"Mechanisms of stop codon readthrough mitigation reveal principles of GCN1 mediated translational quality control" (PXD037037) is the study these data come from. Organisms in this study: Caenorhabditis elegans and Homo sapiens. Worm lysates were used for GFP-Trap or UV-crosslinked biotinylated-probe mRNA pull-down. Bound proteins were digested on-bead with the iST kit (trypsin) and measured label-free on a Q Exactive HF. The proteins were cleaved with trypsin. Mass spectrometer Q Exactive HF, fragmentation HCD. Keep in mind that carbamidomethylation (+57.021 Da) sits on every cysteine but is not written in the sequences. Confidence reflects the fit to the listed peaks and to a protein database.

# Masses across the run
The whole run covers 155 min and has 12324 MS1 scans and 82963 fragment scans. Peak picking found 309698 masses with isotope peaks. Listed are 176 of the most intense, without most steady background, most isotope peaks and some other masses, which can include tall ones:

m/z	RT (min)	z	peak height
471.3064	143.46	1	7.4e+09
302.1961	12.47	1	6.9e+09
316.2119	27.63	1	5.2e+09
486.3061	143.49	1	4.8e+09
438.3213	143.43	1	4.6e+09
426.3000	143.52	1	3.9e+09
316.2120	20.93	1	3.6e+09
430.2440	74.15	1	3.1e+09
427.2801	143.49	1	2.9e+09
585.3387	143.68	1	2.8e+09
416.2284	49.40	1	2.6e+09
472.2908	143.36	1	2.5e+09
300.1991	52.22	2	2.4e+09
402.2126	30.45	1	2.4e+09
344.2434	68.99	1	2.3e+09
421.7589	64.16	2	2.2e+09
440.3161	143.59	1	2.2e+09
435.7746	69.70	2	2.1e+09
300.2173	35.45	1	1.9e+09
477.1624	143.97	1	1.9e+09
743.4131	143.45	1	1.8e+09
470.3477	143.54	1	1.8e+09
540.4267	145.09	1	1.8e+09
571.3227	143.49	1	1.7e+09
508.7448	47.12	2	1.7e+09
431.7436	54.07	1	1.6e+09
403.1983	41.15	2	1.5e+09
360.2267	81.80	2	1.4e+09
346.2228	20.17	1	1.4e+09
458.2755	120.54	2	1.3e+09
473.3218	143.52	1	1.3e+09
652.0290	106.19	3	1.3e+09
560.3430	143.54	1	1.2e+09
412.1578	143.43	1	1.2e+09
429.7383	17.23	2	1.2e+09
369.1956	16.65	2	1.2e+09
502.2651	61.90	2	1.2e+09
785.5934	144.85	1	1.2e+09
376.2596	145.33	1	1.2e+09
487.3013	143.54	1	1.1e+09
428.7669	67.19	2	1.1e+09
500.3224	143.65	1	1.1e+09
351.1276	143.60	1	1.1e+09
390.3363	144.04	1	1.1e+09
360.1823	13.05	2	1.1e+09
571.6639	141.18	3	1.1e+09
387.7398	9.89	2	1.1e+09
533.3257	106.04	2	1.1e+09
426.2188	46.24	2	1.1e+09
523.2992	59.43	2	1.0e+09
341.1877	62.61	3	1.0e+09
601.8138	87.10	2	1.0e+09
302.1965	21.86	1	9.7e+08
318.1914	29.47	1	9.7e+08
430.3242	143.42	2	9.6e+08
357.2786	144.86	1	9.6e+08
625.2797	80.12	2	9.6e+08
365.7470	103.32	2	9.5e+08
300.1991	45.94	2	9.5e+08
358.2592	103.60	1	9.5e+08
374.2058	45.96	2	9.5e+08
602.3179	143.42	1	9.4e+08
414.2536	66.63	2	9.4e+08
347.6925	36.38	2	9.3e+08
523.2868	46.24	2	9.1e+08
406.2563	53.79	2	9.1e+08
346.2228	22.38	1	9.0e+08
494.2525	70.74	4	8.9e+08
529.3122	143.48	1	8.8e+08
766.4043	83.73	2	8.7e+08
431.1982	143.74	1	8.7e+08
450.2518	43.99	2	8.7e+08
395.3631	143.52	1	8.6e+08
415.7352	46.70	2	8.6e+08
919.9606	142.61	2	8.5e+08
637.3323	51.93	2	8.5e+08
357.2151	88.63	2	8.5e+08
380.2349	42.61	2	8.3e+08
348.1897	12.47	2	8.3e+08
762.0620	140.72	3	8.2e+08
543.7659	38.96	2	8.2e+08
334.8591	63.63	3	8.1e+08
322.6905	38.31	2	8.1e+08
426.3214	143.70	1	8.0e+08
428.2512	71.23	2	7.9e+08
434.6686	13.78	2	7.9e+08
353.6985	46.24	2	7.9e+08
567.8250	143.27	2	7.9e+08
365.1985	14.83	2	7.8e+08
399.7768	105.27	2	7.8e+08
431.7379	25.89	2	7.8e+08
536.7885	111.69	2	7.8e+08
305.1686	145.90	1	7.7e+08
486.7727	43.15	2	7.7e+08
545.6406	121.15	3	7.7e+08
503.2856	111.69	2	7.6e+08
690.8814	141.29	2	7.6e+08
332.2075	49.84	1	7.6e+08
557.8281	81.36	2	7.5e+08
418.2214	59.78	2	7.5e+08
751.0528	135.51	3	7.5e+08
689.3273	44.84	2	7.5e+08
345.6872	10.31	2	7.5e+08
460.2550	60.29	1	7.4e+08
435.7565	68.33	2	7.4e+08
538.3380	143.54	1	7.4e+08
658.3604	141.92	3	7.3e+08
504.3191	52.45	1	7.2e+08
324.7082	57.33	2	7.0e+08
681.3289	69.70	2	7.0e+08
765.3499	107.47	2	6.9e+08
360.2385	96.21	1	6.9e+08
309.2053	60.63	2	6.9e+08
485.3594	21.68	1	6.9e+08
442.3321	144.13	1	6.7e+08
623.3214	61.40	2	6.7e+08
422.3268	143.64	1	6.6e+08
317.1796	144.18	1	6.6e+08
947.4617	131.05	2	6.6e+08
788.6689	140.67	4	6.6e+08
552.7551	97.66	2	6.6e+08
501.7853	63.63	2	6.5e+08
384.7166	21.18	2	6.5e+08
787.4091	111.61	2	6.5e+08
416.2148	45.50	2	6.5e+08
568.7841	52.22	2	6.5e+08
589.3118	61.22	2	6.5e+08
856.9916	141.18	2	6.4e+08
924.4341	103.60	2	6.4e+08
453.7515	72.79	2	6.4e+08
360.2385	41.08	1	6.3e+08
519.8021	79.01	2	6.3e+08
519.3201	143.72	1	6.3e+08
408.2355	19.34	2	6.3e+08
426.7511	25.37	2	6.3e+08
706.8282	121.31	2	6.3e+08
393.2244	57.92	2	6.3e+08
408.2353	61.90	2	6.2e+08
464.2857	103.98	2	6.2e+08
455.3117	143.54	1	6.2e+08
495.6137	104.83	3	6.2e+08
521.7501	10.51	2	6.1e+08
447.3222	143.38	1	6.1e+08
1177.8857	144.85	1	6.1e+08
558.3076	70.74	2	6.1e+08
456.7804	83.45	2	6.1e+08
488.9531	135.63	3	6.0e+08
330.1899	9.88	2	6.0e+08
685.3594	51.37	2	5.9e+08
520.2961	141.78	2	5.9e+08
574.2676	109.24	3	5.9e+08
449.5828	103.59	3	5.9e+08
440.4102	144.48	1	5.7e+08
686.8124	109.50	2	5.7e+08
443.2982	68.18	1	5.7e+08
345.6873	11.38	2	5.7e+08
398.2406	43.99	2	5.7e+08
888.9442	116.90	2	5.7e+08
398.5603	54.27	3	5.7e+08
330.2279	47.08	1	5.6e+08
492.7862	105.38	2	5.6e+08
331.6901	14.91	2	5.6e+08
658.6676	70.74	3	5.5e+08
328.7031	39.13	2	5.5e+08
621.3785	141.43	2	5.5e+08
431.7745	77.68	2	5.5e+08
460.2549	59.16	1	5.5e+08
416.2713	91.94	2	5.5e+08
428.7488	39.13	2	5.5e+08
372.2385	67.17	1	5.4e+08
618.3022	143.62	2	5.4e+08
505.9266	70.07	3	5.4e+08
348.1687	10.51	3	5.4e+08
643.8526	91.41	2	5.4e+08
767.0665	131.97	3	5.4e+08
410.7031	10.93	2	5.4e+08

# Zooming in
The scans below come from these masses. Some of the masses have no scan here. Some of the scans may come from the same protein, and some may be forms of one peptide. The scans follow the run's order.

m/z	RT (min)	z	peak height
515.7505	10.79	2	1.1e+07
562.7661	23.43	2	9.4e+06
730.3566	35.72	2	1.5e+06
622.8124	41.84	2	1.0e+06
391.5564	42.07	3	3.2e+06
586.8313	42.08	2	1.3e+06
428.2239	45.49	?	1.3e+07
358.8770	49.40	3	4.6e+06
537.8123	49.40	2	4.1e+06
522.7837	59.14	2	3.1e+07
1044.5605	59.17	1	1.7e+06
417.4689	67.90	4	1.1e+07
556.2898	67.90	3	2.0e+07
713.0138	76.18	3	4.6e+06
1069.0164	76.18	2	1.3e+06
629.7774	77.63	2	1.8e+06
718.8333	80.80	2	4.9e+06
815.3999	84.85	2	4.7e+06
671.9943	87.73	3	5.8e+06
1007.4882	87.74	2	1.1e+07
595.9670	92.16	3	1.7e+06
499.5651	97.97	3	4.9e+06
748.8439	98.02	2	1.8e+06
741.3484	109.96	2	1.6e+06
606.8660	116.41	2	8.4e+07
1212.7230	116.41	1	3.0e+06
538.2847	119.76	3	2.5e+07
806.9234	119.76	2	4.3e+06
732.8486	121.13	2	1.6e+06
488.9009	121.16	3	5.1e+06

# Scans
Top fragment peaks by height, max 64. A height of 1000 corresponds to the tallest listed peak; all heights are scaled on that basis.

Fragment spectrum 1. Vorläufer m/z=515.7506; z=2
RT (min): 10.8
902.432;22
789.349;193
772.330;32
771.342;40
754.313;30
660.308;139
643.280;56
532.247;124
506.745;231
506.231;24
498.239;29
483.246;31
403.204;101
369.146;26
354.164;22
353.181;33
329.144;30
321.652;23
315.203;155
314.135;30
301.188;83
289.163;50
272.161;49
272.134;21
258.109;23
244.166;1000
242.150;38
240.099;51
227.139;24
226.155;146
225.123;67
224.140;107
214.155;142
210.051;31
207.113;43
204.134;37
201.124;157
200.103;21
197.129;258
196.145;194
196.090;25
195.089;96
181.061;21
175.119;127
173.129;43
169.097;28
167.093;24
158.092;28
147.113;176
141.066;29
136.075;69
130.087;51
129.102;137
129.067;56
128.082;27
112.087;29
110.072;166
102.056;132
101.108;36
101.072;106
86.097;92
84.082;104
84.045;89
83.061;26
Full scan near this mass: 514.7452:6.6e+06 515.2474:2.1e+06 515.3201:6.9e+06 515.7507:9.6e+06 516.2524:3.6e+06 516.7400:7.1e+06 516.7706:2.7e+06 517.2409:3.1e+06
Ranked matches:
- QLEQENNR (99%)
From: Lamin-1 (lmn-1, Q21443)
Labelled peaks:
mz,ion
175.119,y1 +R
289.163,y2 +N
403.204,y3 +N
532.247,y4 +E
660.308,y5 +Q
789.349,y6 +E
902.432,y7 +L
242.150,b2 +QL
158.092,y1-NH3
272.134,y2-NH3
643.280,y5-NH3
321.652,y5-H2O 2+
771.342,y6-H2O
224.140,b2-H2O
225.123,b2-NH3
353.181,b3-H2O
354.164,b3-NH3
101.072,a1
214.155,a2
506.745,prec-H2O 2+
84.045,imm(E-H2O)
86.097,imm(L/I)
102.056,imm(E)
112.087,imm(R-NH3)

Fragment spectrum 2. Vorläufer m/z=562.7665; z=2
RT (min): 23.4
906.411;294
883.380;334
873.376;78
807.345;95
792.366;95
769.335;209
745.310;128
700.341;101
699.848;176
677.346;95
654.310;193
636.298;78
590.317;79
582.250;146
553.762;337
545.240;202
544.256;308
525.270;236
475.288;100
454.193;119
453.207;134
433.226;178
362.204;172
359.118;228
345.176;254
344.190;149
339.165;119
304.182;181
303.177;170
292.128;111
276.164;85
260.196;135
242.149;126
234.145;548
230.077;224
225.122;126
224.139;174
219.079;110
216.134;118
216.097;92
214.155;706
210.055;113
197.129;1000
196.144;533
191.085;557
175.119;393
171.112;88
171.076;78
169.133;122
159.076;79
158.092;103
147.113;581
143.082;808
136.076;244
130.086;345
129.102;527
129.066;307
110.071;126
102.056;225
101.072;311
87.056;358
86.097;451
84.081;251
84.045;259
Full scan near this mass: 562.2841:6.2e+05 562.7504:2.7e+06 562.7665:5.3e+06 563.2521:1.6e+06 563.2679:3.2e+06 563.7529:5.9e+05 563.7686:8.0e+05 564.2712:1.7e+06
Ranked matches:
- QINDEYQSK (99%)
From: Lamin-1 (lmn-1, Q21443)
Labelled peaks:
mz,ion
147.113,y1 +K
234.145,y2 +S
362.204,y3 +Q
525.270,y4 +Y
654.310,y5 +E
769.335,y6 +D
883.380,y7 +N
242.149,b2 +QI
129.102,y1-H2O
130.086,y1-NH3
216.134,y2-H2O
344.190,y3-H2O
345.176,y3-NH3
636.298,y5-H2O
224.139,b2-H2O
225.122,b2-NH3
339.165,b3-NH3
453.207,b4-H2O
454.193,b4-NH3
582.250,b5-H2O
745.310,b6-H2O
873.376,b7-H2O
101.072,a1
214.155,a2
553.762,prec-H2O 2+
216.097,int(QS)
230.077,int(ND)
292.128,int(YQ)
359.118,int(NDE)
84.045,imm(E-H2O)
84.081,imm(K-NH3)
86.097,imm(L/I)
87.056,imm(N)
102.056,imm(E)
136.076,imm(Y)

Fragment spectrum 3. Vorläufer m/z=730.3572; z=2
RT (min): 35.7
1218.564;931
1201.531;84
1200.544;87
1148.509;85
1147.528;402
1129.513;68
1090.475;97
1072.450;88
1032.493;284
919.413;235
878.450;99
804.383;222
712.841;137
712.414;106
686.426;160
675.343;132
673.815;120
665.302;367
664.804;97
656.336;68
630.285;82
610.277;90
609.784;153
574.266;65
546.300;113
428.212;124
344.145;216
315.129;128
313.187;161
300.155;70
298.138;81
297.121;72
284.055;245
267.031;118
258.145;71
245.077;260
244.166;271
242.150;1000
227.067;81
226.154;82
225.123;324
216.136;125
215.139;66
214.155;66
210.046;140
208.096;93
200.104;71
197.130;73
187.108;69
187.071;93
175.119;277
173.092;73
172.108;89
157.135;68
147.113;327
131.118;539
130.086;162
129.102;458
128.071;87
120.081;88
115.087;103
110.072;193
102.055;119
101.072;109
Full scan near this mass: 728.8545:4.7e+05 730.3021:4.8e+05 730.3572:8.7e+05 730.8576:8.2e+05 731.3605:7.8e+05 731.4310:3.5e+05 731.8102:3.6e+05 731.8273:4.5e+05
Ranked matches:
- LQADLDEERNEK (99%)
From: Spindle apparatus protein lin-5 (lin-5, P45970)
Labelled peaks:
mz,ion
147.113,y1 +K
546.300,y4 +RNE
675.343,y5 +E
804.383,y6 +E
919.413,y7 +D
1032.493,y8 +L
1147.528,y9 +D
574.266,y9 2+
1218.564,y10 +A
609.784,y10 2+
673.815,y11 2+ +Q
242.150,b2 +LQ
313.187,b3 +A
428.212,b4 +D
129.102,y1-H2O
130.086,y1-NH3
258.145,y2-H2O
1129.513,y9-H2O
1200.544,y10-H2O
1201.531,y10-NH3
664.804,y11-H2O 2+
665.302,y11-NH3 2+
225.123,b2-NH3
214.155,a2
172.108,int(QA-CO)
187.071,int(AD)
200.104,int(QA)
227.067,int(DE-H2O)
245.077,int(DE)
300.155,int(ADL)
315.129,int(QAD)
344.145,int(DLD)
101.072,imm(Q)
102.055,imm(E)

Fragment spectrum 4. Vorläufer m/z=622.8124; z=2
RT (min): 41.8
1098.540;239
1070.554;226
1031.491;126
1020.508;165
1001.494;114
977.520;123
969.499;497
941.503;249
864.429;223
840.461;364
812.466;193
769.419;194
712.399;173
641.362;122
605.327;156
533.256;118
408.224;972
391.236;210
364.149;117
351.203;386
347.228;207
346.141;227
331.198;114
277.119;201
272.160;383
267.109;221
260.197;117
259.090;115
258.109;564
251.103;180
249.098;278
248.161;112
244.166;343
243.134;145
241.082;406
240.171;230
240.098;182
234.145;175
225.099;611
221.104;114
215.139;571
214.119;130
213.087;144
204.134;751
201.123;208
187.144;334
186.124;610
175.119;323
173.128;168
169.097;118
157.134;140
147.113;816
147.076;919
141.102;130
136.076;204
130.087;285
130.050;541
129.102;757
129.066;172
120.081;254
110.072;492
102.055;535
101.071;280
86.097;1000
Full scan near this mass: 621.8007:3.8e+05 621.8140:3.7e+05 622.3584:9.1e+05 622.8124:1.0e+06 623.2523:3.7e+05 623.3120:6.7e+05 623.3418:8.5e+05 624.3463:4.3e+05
Ranked matches:
- LERELAGAEEQ (99%)
From: Lamin-1 (lmn-1, Q21443)
Labelled peaks:
mz,ion
147.076,y1 +Q
243.134,b2 +LE
641.362,b5 +REL
712.399,b6 +A
769.419,b7 +G
840.461,b8 +A
969.499,b9 +E
1098.540,b10 +E
129.066,y1-H2O
130.050,y1-NH3
258.109,y2-H2O
259.090,y2-NH3
215.139,a2
812.466,a8
941.503,a9
1070.554,a10
86.097,imm(L/I)
101.071,imm(Q)
102.055,imm(E)

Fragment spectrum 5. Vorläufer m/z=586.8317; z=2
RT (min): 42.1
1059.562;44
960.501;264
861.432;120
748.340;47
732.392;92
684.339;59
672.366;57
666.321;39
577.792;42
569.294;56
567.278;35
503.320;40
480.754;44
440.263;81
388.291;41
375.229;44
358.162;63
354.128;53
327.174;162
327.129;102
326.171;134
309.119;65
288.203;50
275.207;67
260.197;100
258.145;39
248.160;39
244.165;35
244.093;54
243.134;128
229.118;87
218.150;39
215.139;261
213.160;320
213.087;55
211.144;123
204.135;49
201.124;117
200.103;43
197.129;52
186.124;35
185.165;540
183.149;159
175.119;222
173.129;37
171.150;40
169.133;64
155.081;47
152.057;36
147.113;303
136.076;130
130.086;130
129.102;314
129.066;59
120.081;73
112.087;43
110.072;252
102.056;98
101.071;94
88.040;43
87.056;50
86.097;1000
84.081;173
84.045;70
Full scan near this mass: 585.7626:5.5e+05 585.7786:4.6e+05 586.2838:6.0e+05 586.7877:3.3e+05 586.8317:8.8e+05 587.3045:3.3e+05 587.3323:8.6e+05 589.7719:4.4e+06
Ranked matches:
- LVVENDDLKK (99%)
From: Lamin-1 (lmn-1, Q21443)
Labelled peaks:
mz,ion
147.113,y1 +K
275.207,y2 +K
388.291,y3 +L
503.320,y4 +D
732.392,y6 +ND
861.432,y7 +E
960.501,y8 +V
480.754,y8 2+
1059.562,y9 +V
213.160,b2 +LV
129.102,y1-H2O
130.086,y1-NH3
185.165,a2
201.124,int(VE-CO)
229.118,int(VE)
244.093,int(EN)
84.045,imm(E-H2O)
84.081,imm(K-NH3)
86.097,imm(L/I)
87.056,imm(N)
88.040,imm(D)
102.056,imm(E)

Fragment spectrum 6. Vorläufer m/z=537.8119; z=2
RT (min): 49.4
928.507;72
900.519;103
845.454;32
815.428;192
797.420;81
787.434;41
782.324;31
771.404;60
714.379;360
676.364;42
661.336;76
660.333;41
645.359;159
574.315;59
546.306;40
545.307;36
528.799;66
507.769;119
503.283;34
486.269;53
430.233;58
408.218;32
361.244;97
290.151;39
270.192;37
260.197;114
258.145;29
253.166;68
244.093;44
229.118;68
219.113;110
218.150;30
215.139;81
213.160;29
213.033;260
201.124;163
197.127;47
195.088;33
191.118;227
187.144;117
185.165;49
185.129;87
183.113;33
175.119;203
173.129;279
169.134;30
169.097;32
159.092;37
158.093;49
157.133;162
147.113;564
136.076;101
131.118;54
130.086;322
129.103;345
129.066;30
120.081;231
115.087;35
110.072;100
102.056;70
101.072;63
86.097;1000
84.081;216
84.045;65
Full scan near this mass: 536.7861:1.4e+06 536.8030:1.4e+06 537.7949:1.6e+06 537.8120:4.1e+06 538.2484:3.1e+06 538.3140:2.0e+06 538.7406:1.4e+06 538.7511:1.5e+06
Ranked matches:
- LRSELDTLK (98%)
From: Lamin-1 (lmn-1, Q21443)
Labelled peaks:
mz,ion
147.113,y1 +K
260.197,y2 +L
361.244,y3 +T
270.192,b2 +LR
486.269,b4 +SE
714.379,b6 +LD
815.428,b7 +T
408.218,b7 2+
928.507,b8 +L
129.103,y1-H2O
130.086,y1-NH3
253.166,b2-NH3
797.420,b7-H2O
787.434,a7
900.519,a8
187.144,int(TL-CO)
197.127,int(TL-H2O)
201.124,int(LD-CO)
215.139,int(TL)
229.118,int(LD)
84.045,imm(E-H2O)
84.081,imm(K-NH3)
86.097,imm(L/I)
102.056,imm(E)

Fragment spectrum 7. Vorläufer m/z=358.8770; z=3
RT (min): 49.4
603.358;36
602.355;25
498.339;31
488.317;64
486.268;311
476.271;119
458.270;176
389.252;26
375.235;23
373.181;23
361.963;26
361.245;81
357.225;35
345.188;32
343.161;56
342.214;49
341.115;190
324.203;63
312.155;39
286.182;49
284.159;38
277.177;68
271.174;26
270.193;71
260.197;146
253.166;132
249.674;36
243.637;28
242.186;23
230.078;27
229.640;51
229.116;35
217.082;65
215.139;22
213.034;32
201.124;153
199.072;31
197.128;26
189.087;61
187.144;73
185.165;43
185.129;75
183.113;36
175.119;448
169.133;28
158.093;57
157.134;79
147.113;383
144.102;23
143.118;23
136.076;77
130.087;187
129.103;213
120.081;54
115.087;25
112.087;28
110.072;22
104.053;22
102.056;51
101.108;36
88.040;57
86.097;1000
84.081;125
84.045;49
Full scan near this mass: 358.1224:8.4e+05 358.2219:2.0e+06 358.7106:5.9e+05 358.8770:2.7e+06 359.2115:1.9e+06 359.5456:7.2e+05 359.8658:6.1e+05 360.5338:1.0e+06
The same neutral mass as scan 6, at another charge and at about the same time. Recurring here: that scan's b2, b4, y1, y2 and y3.
Ranked matches:
- LRSELDTLK (99%)
From: Lamin-1 (lmn-1, Q21443)
Labelled peaks:
mz,ion
147.113,y1 +K
260.197,y2 +L
361.245,y3 +T
476.271,y4 +D
270.193,b2 +LR
357.225,b3 +S
486.268,b4 +E
243.637,b4 2+
129.103,y1-H2O
130.087,y1-NH3
242.186,y2-H2O
253.166,b2-NH3
458.270,a4
187.144,int(TL-CO)
189.087,int(SE-CO)
197.128,int(TL-H2O)
199.072,int(SE-H2O)
201.124,int(LD-CO)
215.139,int(TL)
217.082,int(SE)
229.116,int(LD)
373.181,int(RSE)
84.045,imm(E-H2O)
84.081,imm(K-NH3)
86.097,imm(L/I)
88.040,imm(D)
101.108,imm(K)
102.056,imm(E)
112.087,imm(R-NH3)

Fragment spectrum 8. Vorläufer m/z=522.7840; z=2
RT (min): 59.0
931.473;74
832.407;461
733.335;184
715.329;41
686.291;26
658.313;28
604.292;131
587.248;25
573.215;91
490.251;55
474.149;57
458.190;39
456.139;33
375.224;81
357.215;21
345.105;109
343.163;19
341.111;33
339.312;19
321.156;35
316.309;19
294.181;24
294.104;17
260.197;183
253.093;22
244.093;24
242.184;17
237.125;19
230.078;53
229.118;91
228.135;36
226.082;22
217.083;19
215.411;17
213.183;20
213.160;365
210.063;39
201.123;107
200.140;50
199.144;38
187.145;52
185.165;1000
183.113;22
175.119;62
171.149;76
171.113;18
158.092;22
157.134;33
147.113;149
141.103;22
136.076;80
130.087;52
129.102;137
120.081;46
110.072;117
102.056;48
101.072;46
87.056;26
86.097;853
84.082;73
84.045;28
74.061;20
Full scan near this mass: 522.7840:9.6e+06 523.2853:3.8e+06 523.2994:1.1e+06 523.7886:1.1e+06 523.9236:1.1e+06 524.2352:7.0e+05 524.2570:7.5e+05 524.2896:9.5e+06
Relative to scan 5, this peptide measures about 128.10 Da lighter. The peaks in common include scan 5's b2 and y1. Moved by the same mass: scan 5's y3 to 260.197 (y2 here), y4 to 375.224 (y3 here), y6 to 604.292 (y5 here), y7 to 733.335 (y6 here), y8 to 832.407 (y7 here).
Ranked matches:
- LVVENDDLK (99%)
From: Lamin-1 (lmn-1, Q21443)
Labelled peaks:
mz,ion
147.113,y1 +K
260.197,y2 +L
375.224,y3 +D
490.251,y4 +D
604.292,y5 +N
733.335,y6 +E
832.407,y7 +V
931.473,y8 +V
213.160,b2 +LV
129.102,y1-H2O
130.087,y1-NH3
357.215,y3-H2O
715.329,y6-H2O
185.165,a2
171.149,int(VV-CO)
199.144,int(VV)
201.123,int(VE-CO)
226.082,int(EN-H2O)
229.118,int(VE)
230.078,int(ND)
244.093,int(EN)
343.163,int(VEN)
345.105,int(NDD)
458.190,int(VEND)
474.149,int(ENDD)
84.045,imm(E-H2O)
84.082,imm(K-NH3)
86.097,imm(L/I)
87.056,imm(N)
102.056,imm(E)

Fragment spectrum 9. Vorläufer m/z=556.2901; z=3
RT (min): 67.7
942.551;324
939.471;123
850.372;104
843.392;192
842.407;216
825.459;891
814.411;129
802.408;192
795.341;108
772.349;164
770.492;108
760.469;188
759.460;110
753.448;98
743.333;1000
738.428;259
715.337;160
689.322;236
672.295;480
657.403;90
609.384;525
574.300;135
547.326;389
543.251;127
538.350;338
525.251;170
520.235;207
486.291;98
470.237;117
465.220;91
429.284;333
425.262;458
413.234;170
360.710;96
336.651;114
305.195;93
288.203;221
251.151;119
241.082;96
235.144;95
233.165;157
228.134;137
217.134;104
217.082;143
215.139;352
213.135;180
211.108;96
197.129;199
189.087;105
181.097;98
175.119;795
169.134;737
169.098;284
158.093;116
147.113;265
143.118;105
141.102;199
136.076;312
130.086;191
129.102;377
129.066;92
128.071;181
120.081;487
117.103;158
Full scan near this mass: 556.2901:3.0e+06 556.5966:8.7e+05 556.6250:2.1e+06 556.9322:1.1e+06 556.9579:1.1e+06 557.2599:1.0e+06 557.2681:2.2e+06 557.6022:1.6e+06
Ranked matches:
- ERQEEAVSEAIHLR (99%)
From: Lamin-1 (lmn-1, Q21443)
Labelled peaks:
mz,ion
175.119,y1 +R
288.203,y2 +L
425.262,y3 +H
213.135,y3 2+
538.350,y4 +I
609.384,y5 +A
305.195,y5 2+
738.428,y6 +E
825.459,y7 +S
413.234,y7 2+
543.251,b4
672.295,b5 +E
336.651,b5 2+
743.333,b6 +A
842.407,b7 +V
465.220,b8 2+ +S
158.093,y1-NH3
360.710,y6-H2O 2+
715.337,a6
814.411,a7
189.087,int(SE-CO)
217.082,int(SE)
251.151,int(IH)

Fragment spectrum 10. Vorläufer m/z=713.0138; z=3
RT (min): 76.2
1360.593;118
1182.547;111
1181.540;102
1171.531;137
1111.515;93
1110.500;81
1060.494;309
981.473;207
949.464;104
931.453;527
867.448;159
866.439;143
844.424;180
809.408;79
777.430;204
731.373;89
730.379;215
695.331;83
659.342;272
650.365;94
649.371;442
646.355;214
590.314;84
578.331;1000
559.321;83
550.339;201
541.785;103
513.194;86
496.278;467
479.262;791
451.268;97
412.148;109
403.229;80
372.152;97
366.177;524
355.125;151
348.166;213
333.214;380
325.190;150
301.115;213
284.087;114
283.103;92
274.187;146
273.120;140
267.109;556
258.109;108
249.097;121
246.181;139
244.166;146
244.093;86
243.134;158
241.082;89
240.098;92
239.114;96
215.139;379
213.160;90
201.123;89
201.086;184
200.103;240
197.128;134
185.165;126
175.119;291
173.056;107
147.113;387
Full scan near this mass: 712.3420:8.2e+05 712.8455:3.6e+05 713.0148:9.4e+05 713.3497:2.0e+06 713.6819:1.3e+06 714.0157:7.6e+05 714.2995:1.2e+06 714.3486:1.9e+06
Ranked matches:
- HEVLVAQGDQESNAYYSVK (99%)
From: Intestinal acid PHOsphatase (pho-8, P90949)
Labelled peaks:
mz,ion
147.113,y1 +K
246.181,y2 +V
333.214,y3 +S
496.278,y4 +Y
659.342,y5 +Y
730.379,y6 +A
844.424,y7 +N
931.453,y8 +S
1060.494,y9 +E
1360.593,y12 +GDQ
267.109,b2 +HE
366.177,b3 +V
479.262,b4 +L
578.331,b5 +V
649.371,b6 +A
325.190,b6 2+
777.430,b7 +Q
949.464,b9 +GD
1171.531,y10-NH3
249.097,b2-H2O
348.166,b3-H2O
695.331,b13-H2O 2+
239.114,a2
451.268,a4
550.339,a5
173.056,int(GD)
185.165,int(VL-CO)
200.103,int(AQ)
213.160,int(VL)
240.098,int(QE-H2O)
244.093,int(DQ)
258.109,int(QE)
273.120,int(SNA)
301.115,int(QGD)
372.152,int(AQGD)
Likely interfering peptide: ELAEDGYSGVEVR (2+), giving y1 175.119, b2 243.134, y2 274.187, y3 403.229, y5 559.321, y6 646.355, y8 866.439, y11 1181.540

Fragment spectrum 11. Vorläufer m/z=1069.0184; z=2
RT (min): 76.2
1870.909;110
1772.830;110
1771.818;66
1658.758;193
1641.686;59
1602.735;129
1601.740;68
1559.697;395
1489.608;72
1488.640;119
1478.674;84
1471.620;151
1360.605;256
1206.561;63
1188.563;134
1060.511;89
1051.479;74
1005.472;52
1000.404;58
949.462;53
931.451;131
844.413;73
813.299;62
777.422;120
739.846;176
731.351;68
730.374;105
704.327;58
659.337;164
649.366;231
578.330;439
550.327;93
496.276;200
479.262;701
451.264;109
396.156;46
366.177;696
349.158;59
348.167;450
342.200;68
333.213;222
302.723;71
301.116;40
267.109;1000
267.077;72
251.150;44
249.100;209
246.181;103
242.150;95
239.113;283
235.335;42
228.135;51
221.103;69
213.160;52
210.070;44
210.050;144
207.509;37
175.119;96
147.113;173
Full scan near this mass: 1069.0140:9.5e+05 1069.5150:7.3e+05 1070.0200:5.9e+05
Same neutral mass as scan 10, in a different charge state and at about the same time. Shared peaks include scan 10's y2, y3, y4, y5, y6, y7, y8 and y12.
Ranked matches:
- HEVLVAQGDQESNAYYSVK (99%)
From: Intestinal acid PHOsphatase (pho-8, P90949)
Labelled peaks:
mz,ion
147.113,y1 +K
246.181,y2 +V
333.213,y3 +S
496.276,y4 +Y
659.337,y5 +Y
730.374,y6 +A
844.413,y7 +N
931.451,y8 +S
1188.563,y10 +QE
1360.605,y12 +GD
1488.640,y13 +Q
1559.697,y14 +A
1658.758,y15 +V
1870.909,y17 +VL
267.109,b2 +HE
366.177,b3 +V
479.262,b4 +L
578.330,b5 +V
649.366,b6 +A
777.422,b7 +Q
949.462,b9 +GD
1206.561,b11 +QE
704.327,b13 2+ +SN
1478.674,b14 +A
739.846,b14 2+
1471.620,y13-NH3
249.100,b2-H2O
348.167,b3-H2O
239.113,a2
451.264,a4
213.160,int(VL)
301.116,int(QGD)
342.200,int(EVL)

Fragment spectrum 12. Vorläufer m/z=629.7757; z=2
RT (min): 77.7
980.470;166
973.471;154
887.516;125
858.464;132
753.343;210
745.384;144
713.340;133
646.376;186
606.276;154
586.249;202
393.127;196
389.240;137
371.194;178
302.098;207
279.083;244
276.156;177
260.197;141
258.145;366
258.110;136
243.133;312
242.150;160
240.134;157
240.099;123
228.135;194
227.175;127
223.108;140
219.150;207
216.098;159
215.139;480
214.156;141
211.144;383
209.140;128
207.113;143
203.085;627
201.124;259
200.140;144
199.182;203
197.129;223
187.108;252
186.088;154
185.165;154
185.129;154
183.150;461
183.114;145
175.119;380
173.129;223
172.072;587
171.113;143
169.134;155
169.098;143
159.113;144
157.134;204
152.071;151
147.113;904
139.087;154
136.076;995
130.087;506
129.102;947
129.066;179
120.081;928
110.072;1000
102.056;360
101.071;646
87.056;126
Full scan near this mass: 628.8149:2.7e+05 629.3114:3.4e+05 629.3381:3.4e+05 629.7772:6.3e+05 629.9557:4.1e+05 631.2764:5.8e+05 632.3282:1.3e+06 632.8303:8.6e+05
Ranked matches:
- M[Oxidation]MNLFNSEEK (60%)
- MM[Oxidation]NLFNSEEK (35%)
From: Intestinal acid PHOsphatase (pho-8, P90949)
Labelled peaks, assuming the first:
mz,ion
147.113,y1 +K
276.156,y2 +E
606.276,y5 +NSE
753.343,y6 +F
980.470,y8 +NL
279.083,b2 +M[Oxidation]M
393.127,b3 +N
129.102,y1-H2O
130.087,y1-NH3
258.145,y2-H2O
87.056,imm(N)
102.056,imm(E)
120.081,imm(F)

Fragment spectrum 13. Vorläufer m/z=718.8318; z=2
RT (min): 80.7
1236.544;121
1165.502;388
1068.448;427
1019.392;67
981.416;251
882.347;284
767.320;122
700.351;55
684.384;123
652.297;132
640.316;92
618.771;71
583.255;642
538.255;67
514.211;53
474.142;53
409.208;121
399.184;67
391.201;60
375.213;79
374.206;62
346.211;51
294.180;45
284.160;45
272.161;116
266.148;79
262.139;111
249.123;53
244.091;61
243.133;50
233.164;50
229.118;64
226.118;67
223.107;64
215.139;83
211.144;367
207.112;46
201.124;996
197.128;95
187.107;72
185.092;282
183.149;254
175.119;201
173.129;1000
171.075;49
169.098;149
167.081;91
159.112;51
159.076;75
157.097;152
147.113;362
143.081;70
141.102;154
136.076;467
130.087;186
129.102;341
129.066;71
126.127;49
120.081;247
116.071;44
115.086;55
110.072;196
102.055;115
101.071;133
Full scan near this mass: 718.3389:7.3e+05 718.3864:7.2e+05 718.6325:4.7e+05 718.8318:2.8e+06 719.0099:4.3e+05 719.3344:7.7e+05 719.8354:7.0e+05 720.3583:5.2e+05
Ranked matches:
- SIAPSVDDNEFDK (99%)
From: Spindle apparatus protein lin-5 (lin-5, P45970)
Labelled peaks:
mz,ion
147.113,y1 +K
262.139,y2 +D
409.208,y3 +F
538.255,y4 +E
652.297,y5 +N
767.320,y6 +D
882.347,y7 +D
981.416,y8 +V
1068.448,y9 +S
1165.502,y10 +P
583.255,y10 2+
1236.544,y11 +A
618.771,y11 2+
201.124,b2 +SI
272.161,b3 +A
129.102,y1-H2O
130.087,y1-NH3
391.201,y3-H2O
173.129,a2
141.102,int(AP-CO)
157.097,int(PS-CO)
159.112,int(SV-CO)
167.081,int(PS-H2O)
169.098,int(AP)
185.092,int(PS)
187.107,int(SV)
244.091,int(NE)
266.148,int(PSV-H2O)
284.160,int(PSV)
399.184,int(PSVD)
514.211,int(PSVDD)
102.055,imm(E)
120.081,imm(F)

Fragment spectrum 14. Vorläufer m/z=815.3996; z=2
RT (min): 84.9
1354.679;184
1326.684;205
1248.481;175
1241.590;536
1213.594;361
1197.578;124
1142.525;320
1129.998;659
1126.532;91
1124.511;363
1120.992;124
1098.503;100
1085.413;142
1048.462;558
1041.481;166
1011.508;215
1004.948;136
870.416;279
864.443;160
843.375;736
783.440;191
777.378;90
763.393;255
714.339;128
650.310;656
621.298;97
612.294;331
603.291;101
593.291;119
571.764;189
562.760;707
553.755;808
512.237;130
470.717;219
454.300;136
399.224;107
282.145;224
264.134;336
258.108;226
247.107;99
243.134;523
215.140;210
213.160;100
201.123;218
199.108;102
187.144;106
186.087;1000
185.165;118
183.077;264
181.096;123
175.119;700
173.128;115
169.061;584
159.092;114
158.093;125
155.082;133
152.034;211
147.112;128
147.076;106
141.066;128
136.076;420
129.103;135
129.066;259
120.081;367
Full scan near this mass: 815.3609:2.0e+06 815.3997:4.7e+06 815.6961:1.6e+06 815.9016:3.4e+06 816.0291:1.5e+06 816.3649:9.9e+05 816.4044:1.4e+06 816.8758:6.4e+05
Ranked matches:
- AWRGENEPTTVIEAG (99%)
From: MARVEL domain-containing protein (CELE_K09G1.1, Q9XVL1)
Labelled peaks:
mz,ion
147.076,y2 +AG
714.339,b6
843.375,b7 +E
470.717,b8 2+ +P
1041.481,b9 +T
1142.525,b10 +T
571.764,b10 2+
1241.590,b11 +V
621.298,b11 2+
1354.679,b12 +I
129.066,y2-H2O
258.108,y3-H2O
512.237,b9-H2O 2+
1124.511,b10-H2O
562.760,b10-H2O 2+
612.294,b11-H2O 2+
1213.594,a11
1326.684,a12
399.224,int(PTTV)
159.092,imm(W)

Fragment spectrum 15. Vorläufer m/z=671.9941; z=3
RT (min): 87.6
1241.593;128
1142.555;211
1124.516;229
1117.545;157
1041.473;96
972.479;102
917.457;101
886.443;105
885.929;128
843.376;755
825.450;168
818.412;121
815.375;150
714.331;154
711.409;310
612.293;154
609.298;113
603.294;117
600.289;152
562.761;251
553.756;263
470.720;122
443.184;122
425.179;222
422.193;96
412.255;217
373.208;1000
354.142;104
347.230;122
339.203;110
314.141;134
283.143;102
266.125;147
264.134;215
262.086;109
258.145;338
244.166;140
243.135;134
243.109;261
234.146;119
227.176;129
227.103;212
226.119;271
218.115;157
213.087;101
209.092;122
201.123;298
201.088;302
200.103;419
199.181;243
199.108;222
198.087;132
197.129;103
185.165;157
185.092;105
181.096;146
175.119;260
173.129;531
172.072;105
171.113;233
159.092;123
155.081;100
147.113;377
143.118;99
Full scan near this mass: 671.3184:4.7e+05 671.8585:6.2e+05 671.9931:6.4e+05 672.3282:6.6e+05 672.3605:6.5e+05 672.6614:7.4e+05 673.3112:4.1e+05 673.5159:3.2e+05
Compared with scan 14, the neutral mass is about 384.18 Da heavier. Shared peaks include scan 14's b6, b7, b8 2+, b9 and b11.
Ranked matches:
- AWRGENEPTTVIEAGNAQA (90%)
From: MARVEL domain-containing protein (CELE_K09G1.1, Q9XVL1)
Labelled peaks:
mz,ion
218.115,y2 +QA
600.289,b5
714.331,b6 +N
843.376,b7 +E
422.193,b7 2+
470.720,b8 2+ +P
1041.473,b9 +T
1241.593,b11 +TV
200.103,y2-H2O
201.088,y2-NH3
443.184,y5-NH3
1124.516,b10-H2O
562.761,b10-H2O 2+
612.293,b11-H2O 2+
243.109,int(AGN)
159.092,imm(W)

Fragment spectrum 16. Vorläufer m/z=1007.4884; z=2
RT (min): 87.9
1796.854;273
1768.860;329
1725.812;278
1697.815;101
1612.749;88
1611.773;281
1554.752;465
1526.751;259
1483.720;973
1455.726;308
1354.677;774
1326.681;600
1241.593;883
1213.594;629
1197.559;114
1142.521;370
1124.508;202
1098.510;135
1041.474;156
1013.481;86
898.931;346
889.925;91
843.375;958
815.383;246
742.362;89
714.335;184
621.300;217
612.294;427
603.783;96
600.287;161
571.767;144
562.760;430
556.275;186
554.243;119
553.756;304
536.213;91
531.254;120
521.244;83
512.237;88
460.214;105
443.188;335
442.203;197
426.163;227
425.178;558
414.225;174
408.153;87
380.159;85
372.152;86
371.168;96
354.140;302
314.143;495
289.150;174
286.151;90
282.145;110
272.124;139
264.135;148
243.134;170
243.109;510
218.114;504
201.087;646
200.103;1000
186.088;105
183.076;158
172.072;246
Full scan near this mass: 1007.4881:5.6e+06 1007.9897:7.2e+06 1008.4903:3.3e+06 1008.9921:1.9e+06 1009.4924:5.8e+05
Same neutral mass as scan 15, at another charge and at about the same time. Recurring here: that scan's b5, b6, b7, b9, b11 and y2.
Ranked matches:
- AWRGENEPTTVIEAGNAQA (99%)
From: MARVEL domain-containing protein (CELE_K09G1.1, Q9XVL1)
Labelled peaks:
mz,ion
218.114,y2 +QA
289.150,y3 +A
460.214,y5 +GN
531.254,y6 +A
414.225,b3 +AWR
600.287,b5 +GE
714.335,b6 +N
843.375,b7 +E
1041.474,b9 +PT
521.244,b9 2+
1142.521,b10 +T
571.767,b10 2+
1241.593,b11 +V
621.300,b11 2+
1354.677,b12 +I
1483.720,b13 +E
742.362,b13 2+
1554.752,b14 +A
1611.773,b15 +G
1725.812,b16 +N
1796.854,b17 +A
898.931,b17 2+
200.103,y2-H2O
201.087,y2-NH3
272.124,y3-NH3
443.188,y5-NH3
512.237,b9-H2O 2+
1124.508,b10-H2O
562.760,b10-H2O 2+
612.294,b11-H2O 2+
889.925,b17-H2O 2+
815.383,a7
1013.481,a9
1213.594,a11
1326.681,a12
1455.726,a13
1526.751,a14
1697.815,a16
1768.860,a17
172.072,int(GN)
186.088,int(NA)
243.109,int(AGN)
243.134,int(IE)
371.168,int(GNAQ)
372.152,int(EAGN)

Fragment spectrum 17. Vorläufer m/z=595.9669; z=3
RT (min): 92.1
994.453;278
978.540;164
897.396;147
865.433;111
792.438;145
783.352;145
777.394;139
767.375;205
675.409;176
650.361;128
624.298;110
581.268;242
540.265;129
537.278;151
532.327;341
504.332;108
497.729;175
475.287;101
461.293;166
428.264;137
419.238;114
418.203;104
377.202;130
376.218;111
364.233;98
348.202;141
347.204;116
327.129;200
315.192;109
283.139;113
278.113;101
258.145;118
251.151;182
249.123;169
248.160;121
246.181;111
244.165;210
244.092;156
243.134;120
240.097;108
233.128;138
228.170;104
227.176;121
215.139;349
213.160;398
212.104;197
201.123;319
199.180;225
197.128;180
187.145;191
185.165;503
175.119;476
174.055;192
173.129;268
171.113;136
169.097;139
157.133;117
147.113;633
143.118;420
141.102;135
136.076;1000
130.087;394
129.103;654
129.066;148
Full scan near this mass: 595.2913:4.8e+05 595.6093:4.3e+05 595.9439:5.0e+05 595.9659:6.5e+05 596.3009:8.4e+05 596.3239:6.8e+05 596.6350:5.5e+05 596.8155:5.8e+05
Ranked matches:
- APLHLPYPNDQYTEK (99%)
From: Intestinal acid PHOsphatase (pho-8, P90949)
Labelled peaks:
mz,ion
147.113,y1 +K
377.202,y3 +TE
540.265,y4 +Y
783.352,y6 +DQ
897.396,y7 +N
994.453,y8 +P
497.729,y8 2+
169.097,b2 +AP
419.238,b4 +LH
532.327,b5 +L
315.192,b6 2+ +P
792.438,b7 +Y
129.103,y1-H2O
130.087,y1-NH3
258.145,y2-H2O
141.102,a2
504.332,a5
327.129,int(PND)
348.202,int(PLH)
364.233,int(LHL)
136.076,imm(Y)

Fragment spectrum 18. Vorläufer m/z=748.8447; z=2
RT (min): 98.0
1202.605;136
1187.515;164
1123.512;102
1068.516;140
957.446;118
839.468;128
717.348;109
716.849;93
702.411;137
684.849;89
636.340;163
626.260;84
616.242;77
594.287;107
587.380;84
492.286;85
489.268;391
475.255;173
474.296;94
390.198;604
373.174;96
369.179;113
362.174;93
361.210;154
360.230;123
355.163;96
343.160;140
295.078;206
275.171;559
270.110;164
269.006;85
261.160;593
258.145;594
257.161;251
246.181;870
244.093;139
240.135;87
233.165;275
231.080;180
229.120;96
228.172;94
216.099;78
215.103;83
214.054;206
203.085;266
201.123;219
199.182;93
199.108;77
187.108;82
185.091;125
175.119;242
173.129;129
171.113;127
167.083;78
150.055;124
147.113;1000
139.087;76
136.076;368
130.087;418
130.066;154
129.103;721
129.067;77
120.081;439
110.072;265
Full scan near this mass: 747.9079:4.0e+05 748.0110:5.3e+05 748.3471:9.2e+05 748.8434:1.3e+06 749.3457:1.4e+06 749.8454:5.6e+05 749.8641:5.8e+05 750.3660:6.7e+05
Ranked matches:
- M[Oxidation]M[Oxidation]SEFHDLLDVK (99%)
From: Lamin-1 (lmn-1, Q21443)
Labelled peaks:
mz,ion
147.113,y1 +K
246.181,y2 +V
361.210,y3 +D
474.296,y4 +L
587.380,y5 +L
702.411,y6 +D
839.468,y7 +H
1202.605,y10 +SEF
295.078,b2 +M[Oxidation]M[Oxidation]
626.260,b10 2+
129.103,y1-H2O
130.087,y1-NH3
228.172,y2-H2O
231.080,b2-CH4SO
1187.515,b10-CH4SO
716.849,prec-CH4SO 2+
110.072,imm(H)
120.081,imm(F)
717.348,prec-CH4SO 2+ isotope

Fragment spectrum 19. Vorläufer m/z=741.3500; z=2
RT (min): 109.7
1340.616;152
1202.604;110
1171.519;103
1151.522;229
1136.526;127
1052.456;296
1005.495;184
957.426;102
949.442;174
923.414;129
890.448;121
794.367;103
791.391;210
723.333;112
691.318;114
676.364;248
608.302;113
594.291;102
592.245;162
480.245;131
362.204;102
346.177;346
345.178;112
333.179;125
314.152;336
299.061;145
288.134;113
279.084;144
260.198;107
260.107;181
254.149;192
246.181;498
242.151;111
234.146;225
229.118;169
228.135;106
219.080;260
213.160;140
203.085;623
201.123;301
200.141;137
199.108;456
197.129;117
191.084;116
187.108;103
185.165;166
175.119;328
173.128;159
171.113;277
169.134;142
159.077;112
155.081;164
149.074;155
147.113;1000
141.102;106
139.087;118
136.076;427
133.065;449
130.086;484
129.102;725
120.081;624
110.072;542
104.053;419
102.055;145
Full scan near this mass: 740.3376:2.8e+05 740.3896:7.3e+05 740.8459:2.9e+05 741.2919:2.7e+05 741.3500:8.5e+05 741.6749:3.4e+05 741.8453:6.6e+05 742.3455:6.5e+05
Ranked matches: no confident match

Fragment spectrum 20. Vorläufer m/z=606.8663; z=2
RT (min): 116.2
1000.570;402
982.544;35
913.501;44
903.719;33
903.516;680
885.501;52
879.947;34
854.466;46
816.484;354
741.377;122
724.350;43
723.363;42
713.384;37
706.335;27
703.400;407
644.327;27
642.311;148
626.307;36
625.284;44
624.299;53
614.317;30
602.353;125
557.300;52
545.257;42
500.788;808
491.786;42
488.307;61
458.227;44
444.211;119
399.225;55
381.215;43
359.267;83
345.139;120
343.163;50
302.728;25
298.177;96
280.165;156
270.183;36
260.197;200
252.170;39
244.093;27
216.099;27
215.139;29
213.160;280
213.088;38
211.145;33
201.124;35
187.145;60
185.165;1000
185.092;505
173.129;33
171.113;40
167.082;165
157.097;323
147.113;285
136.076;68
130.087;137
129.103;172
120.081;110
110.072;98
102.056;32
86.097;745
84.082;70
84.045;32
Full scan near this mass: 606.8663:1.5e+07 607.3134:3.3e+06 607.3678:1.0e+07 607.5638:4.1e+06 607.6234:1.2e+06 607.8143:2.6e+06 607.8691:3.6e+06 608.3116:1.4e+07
Ranked matches:
- VLPSITNEVLK (99%)
From: Mitochondrial prohibitin complex protein 1 (phb-1, Q9BKU4)
Labelled peaks:
mz,ion
147.113,y1 +K
260.197,y2 +L
359.267,y3 +V
488.307,y4 +E
602.353,y5 +N
703.400,y6 +T
816.484,y7 +I
903.516,y8 +S
1000.570,y9 +P
500.788,y9 2+
213.160,b2 +VL
854.466,b8
129.103,y1-H2O
130.087,y1-NH3
885.501,y8-H2O
491.786,y9-H2O 2+
185.165,a2
157.097,int(PS-CO)
167.082,int(PS-H2O)
173.129,int(SI-CO)
185.092,int(PS)
187.145,int(IT-CO)
201.124,int(SI)
211.145,int(LP)
215.139,int(IT)
216.099,int(TN)
244.093,int(NE)
280.165,int(LPS-H2O)
298.177,int(LPS)
343.163,int(NEV)
345.139,int(TNE)
399.225,int(PSIT)
444.211,int(TNEV)
458.227,int(ITNE)
642.311,int(PSITNE)
84.045,imm(E-H2O)
84.082,imm(K-NH3)
86.097,imm(L/I)
102.056,imm(E)

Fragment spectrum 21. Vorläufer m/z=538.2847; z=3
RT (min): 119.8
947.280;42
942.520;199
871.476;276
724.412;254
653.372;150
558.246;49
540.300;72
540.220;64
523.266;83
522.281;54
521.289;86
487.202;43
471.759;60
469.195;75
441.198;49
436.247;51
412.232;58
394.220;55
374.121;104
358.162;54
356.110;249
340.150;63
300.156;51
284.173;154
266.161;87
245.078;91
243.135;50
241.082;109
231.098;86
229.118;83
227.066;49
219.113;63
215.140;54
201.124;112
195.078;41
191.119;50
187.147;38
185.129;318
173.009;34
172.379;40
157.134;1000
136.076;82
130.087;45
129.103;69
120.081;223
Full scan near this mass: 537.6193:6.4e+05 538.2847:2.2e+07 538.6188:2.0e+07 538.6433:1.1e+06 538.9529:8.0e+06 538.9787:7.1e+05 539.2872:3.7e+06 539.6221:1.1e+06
Ranked matches:
- ALEEDLAFALQQHK (99%)
From: Lamin-1 (lmn-1, Q21443)
Labelled peaks:
mz,ion
284.173,y2 +HK
412.232,y3 +Q
653.372,y5 +LQ
724.412,y6 +A
871.476,y7 +F
436.247,y7 2+
942.520,y8 +A
471.759,y8 2+
185.129,b2 +AL
558.246,b5 +EED
129.103,y1-H2O
130.087,y1-NH3
266.161,y2-H2O
394.220,y3-H2O
522.281,y4-H2O
523.266,y4-NH3
157.134,a2
191.119,int(AF-CO)
201.124,int(DL-CO)
215.140,int(LE-CO)
219.113,int(AF)
227.066,int(ED-H2O)
229.118,int(DL)
243.135,int(LE)
245.078,int(ED)
300.156,int(DLA)
340.150,int(EDL-H2O)
356.110,int(EED-H2O)
358.162,int(EDL)
374.121,int(EED)
487.202,int(LEED)
120.081,imm(F)

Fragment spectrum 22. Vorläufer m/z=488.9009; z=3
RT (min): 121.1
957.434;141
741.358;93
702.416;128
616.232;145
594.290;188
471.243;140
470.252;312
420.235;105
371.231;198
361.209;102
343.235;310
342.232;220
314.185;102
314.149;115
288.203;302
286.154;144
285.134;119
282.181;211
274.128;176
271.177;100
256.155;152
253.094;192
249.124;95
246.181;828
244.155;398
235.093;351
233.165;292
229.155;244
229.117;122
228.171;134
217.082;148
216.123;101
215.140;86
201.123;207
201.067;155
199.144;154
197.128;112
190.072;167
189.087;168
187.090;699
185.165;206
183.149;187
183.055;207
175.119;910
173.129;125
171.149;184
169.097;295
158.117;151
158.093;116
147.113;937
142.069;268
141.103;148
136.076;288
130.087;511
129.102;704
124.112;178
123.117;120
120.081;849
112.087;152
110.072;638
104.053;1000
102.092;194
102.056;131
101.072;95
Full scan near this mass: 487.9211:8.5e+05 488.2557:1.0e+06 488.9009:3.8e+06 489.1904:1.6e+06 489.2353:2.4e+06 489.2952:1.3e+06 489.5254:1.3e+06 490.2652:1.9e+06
Relative to scan 18, this peptide measures about 31.99 Da lighter. Shared peaks include that scan's y1, y2 and y3.
Ranked matches:
- MMSEFHDLLDVK (90%)
From: Lamin-1 (lmn-1, Q21443)
Labelled peaks:
mz,ion
147.113,y1 +K
246.181,y2 +V
361.209,y3 +D
420.235,y7 2+
129.102,y1-H2O
130.087,y1-NH3
228.171,y2-H2O
229.155,y2-NH3
235.093,a2
102.056,imm(E)
104.053,imm(M)
110.072,imm(H)
120.081,imm(F)

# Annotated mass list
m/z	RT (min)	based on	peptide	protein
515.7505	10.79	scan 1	QLEQENNR	lmn-1
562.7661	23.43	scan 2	QINDEYQSK	lmn-1
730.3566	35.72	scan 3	LQADLDEERNEK	lin-5
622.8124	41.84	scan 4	LERELAGAEEQ	lmn-1
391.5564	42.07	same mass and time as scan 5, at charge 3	LVVENDDLKK	lmn-1
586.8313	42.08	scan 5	LVVENDDLKK	lmn-1
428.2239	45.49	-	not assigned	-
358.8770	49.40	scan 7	LRSELDTLK	lmn-1
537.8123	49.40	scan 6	LRSELDTLK	lmn-1
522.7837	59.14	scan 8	LVVENDDLK	lmn-1
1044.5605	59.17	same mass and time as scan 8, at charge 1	LVVENDDLK	lmn-1
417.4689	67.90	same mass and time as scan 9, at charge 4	ERQEEAVSEAIHLR	lmn-1
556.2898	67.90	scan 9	ERQEEAVSEAIHLR	lmn-1
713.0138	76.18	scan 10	HEVLVAQGDQESNAYYSVK	pho-8
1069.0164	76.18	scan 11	HEVLVAQGDQESNAYYSVK	pho-8
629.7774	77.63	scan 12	M[Oxidation]MNLFNSEEK (site uncertain)	pho-8
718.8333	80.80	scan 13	SIAPSVDDNEFDK	lin-5
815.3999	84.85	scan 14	AWRGENEPTTVIEAG	MARVEL domain-containing protein (Q9XVL1)
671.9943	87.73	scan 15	AWRGENEPTTVIEAGNAQA	MARVEL domain-containing protein (Q9XVL1)
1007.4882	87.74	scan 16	AWRGENEPTTVIEAGNAQA	MARVEL domain-containing protein (Q9XVL1)
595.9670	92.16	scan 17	APLHLPYPNDQYTEK	pho-8
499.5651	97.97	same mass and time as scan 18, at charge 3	M[Oxidation]M[Oxidation]SEFHDLLDVK	lmn-1
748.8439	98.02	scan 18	M[Oxidation]M[Oxidation]SEFHDLLDVK	lmn-1
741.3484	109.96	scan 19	not assigned	-
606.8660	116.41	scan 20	VLPSITNEVLK	phb-1
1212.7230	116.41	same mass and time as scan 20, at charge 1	VLPSITNEVLK	phb-1
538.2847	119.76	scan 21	ALEEDLAFALQQHK	lmn-1
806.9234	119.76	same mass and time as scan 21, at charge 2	ALEEDLAFALQQHK	lmn-1
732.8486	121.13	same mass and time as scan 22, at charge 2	MMSEFHDLLDVK	lmn-1
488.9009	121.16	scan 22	MMSEFHDLLDVK	lmn-1

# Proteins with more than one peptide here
- Scans 1, 2, 4, 5, 6, 7, 8, 9, 18, 21 and 22: 9 peptides of Lamin-1 (lmn-1, Q21443). These scans cover residues 65-72, 137-147, 172-181, 213-226, 246-254, 290-303, 323-331 and 355-366 of its 566 residues.
- Scans 3 and 13: 2 peptides of Spindle apparatus protein lin-5 (lin-5, P45970). These scans cover residues 469-480 and 690-702 of its 821 residues.
- Scans 10, 11, 12 and 17: 3 peptides of Intestinal acid PHOsphatase (pho-8, P90949). These scans cover residues 35-49, 155-173 and 241-250 of its 402 residues.
- Scans 14, 15 and 16: 2 peptides of MARVEL domain-containing protein (CELE_K09G1.1, Q9XVL1). These scans cover residues 193-211 of its 211 residues.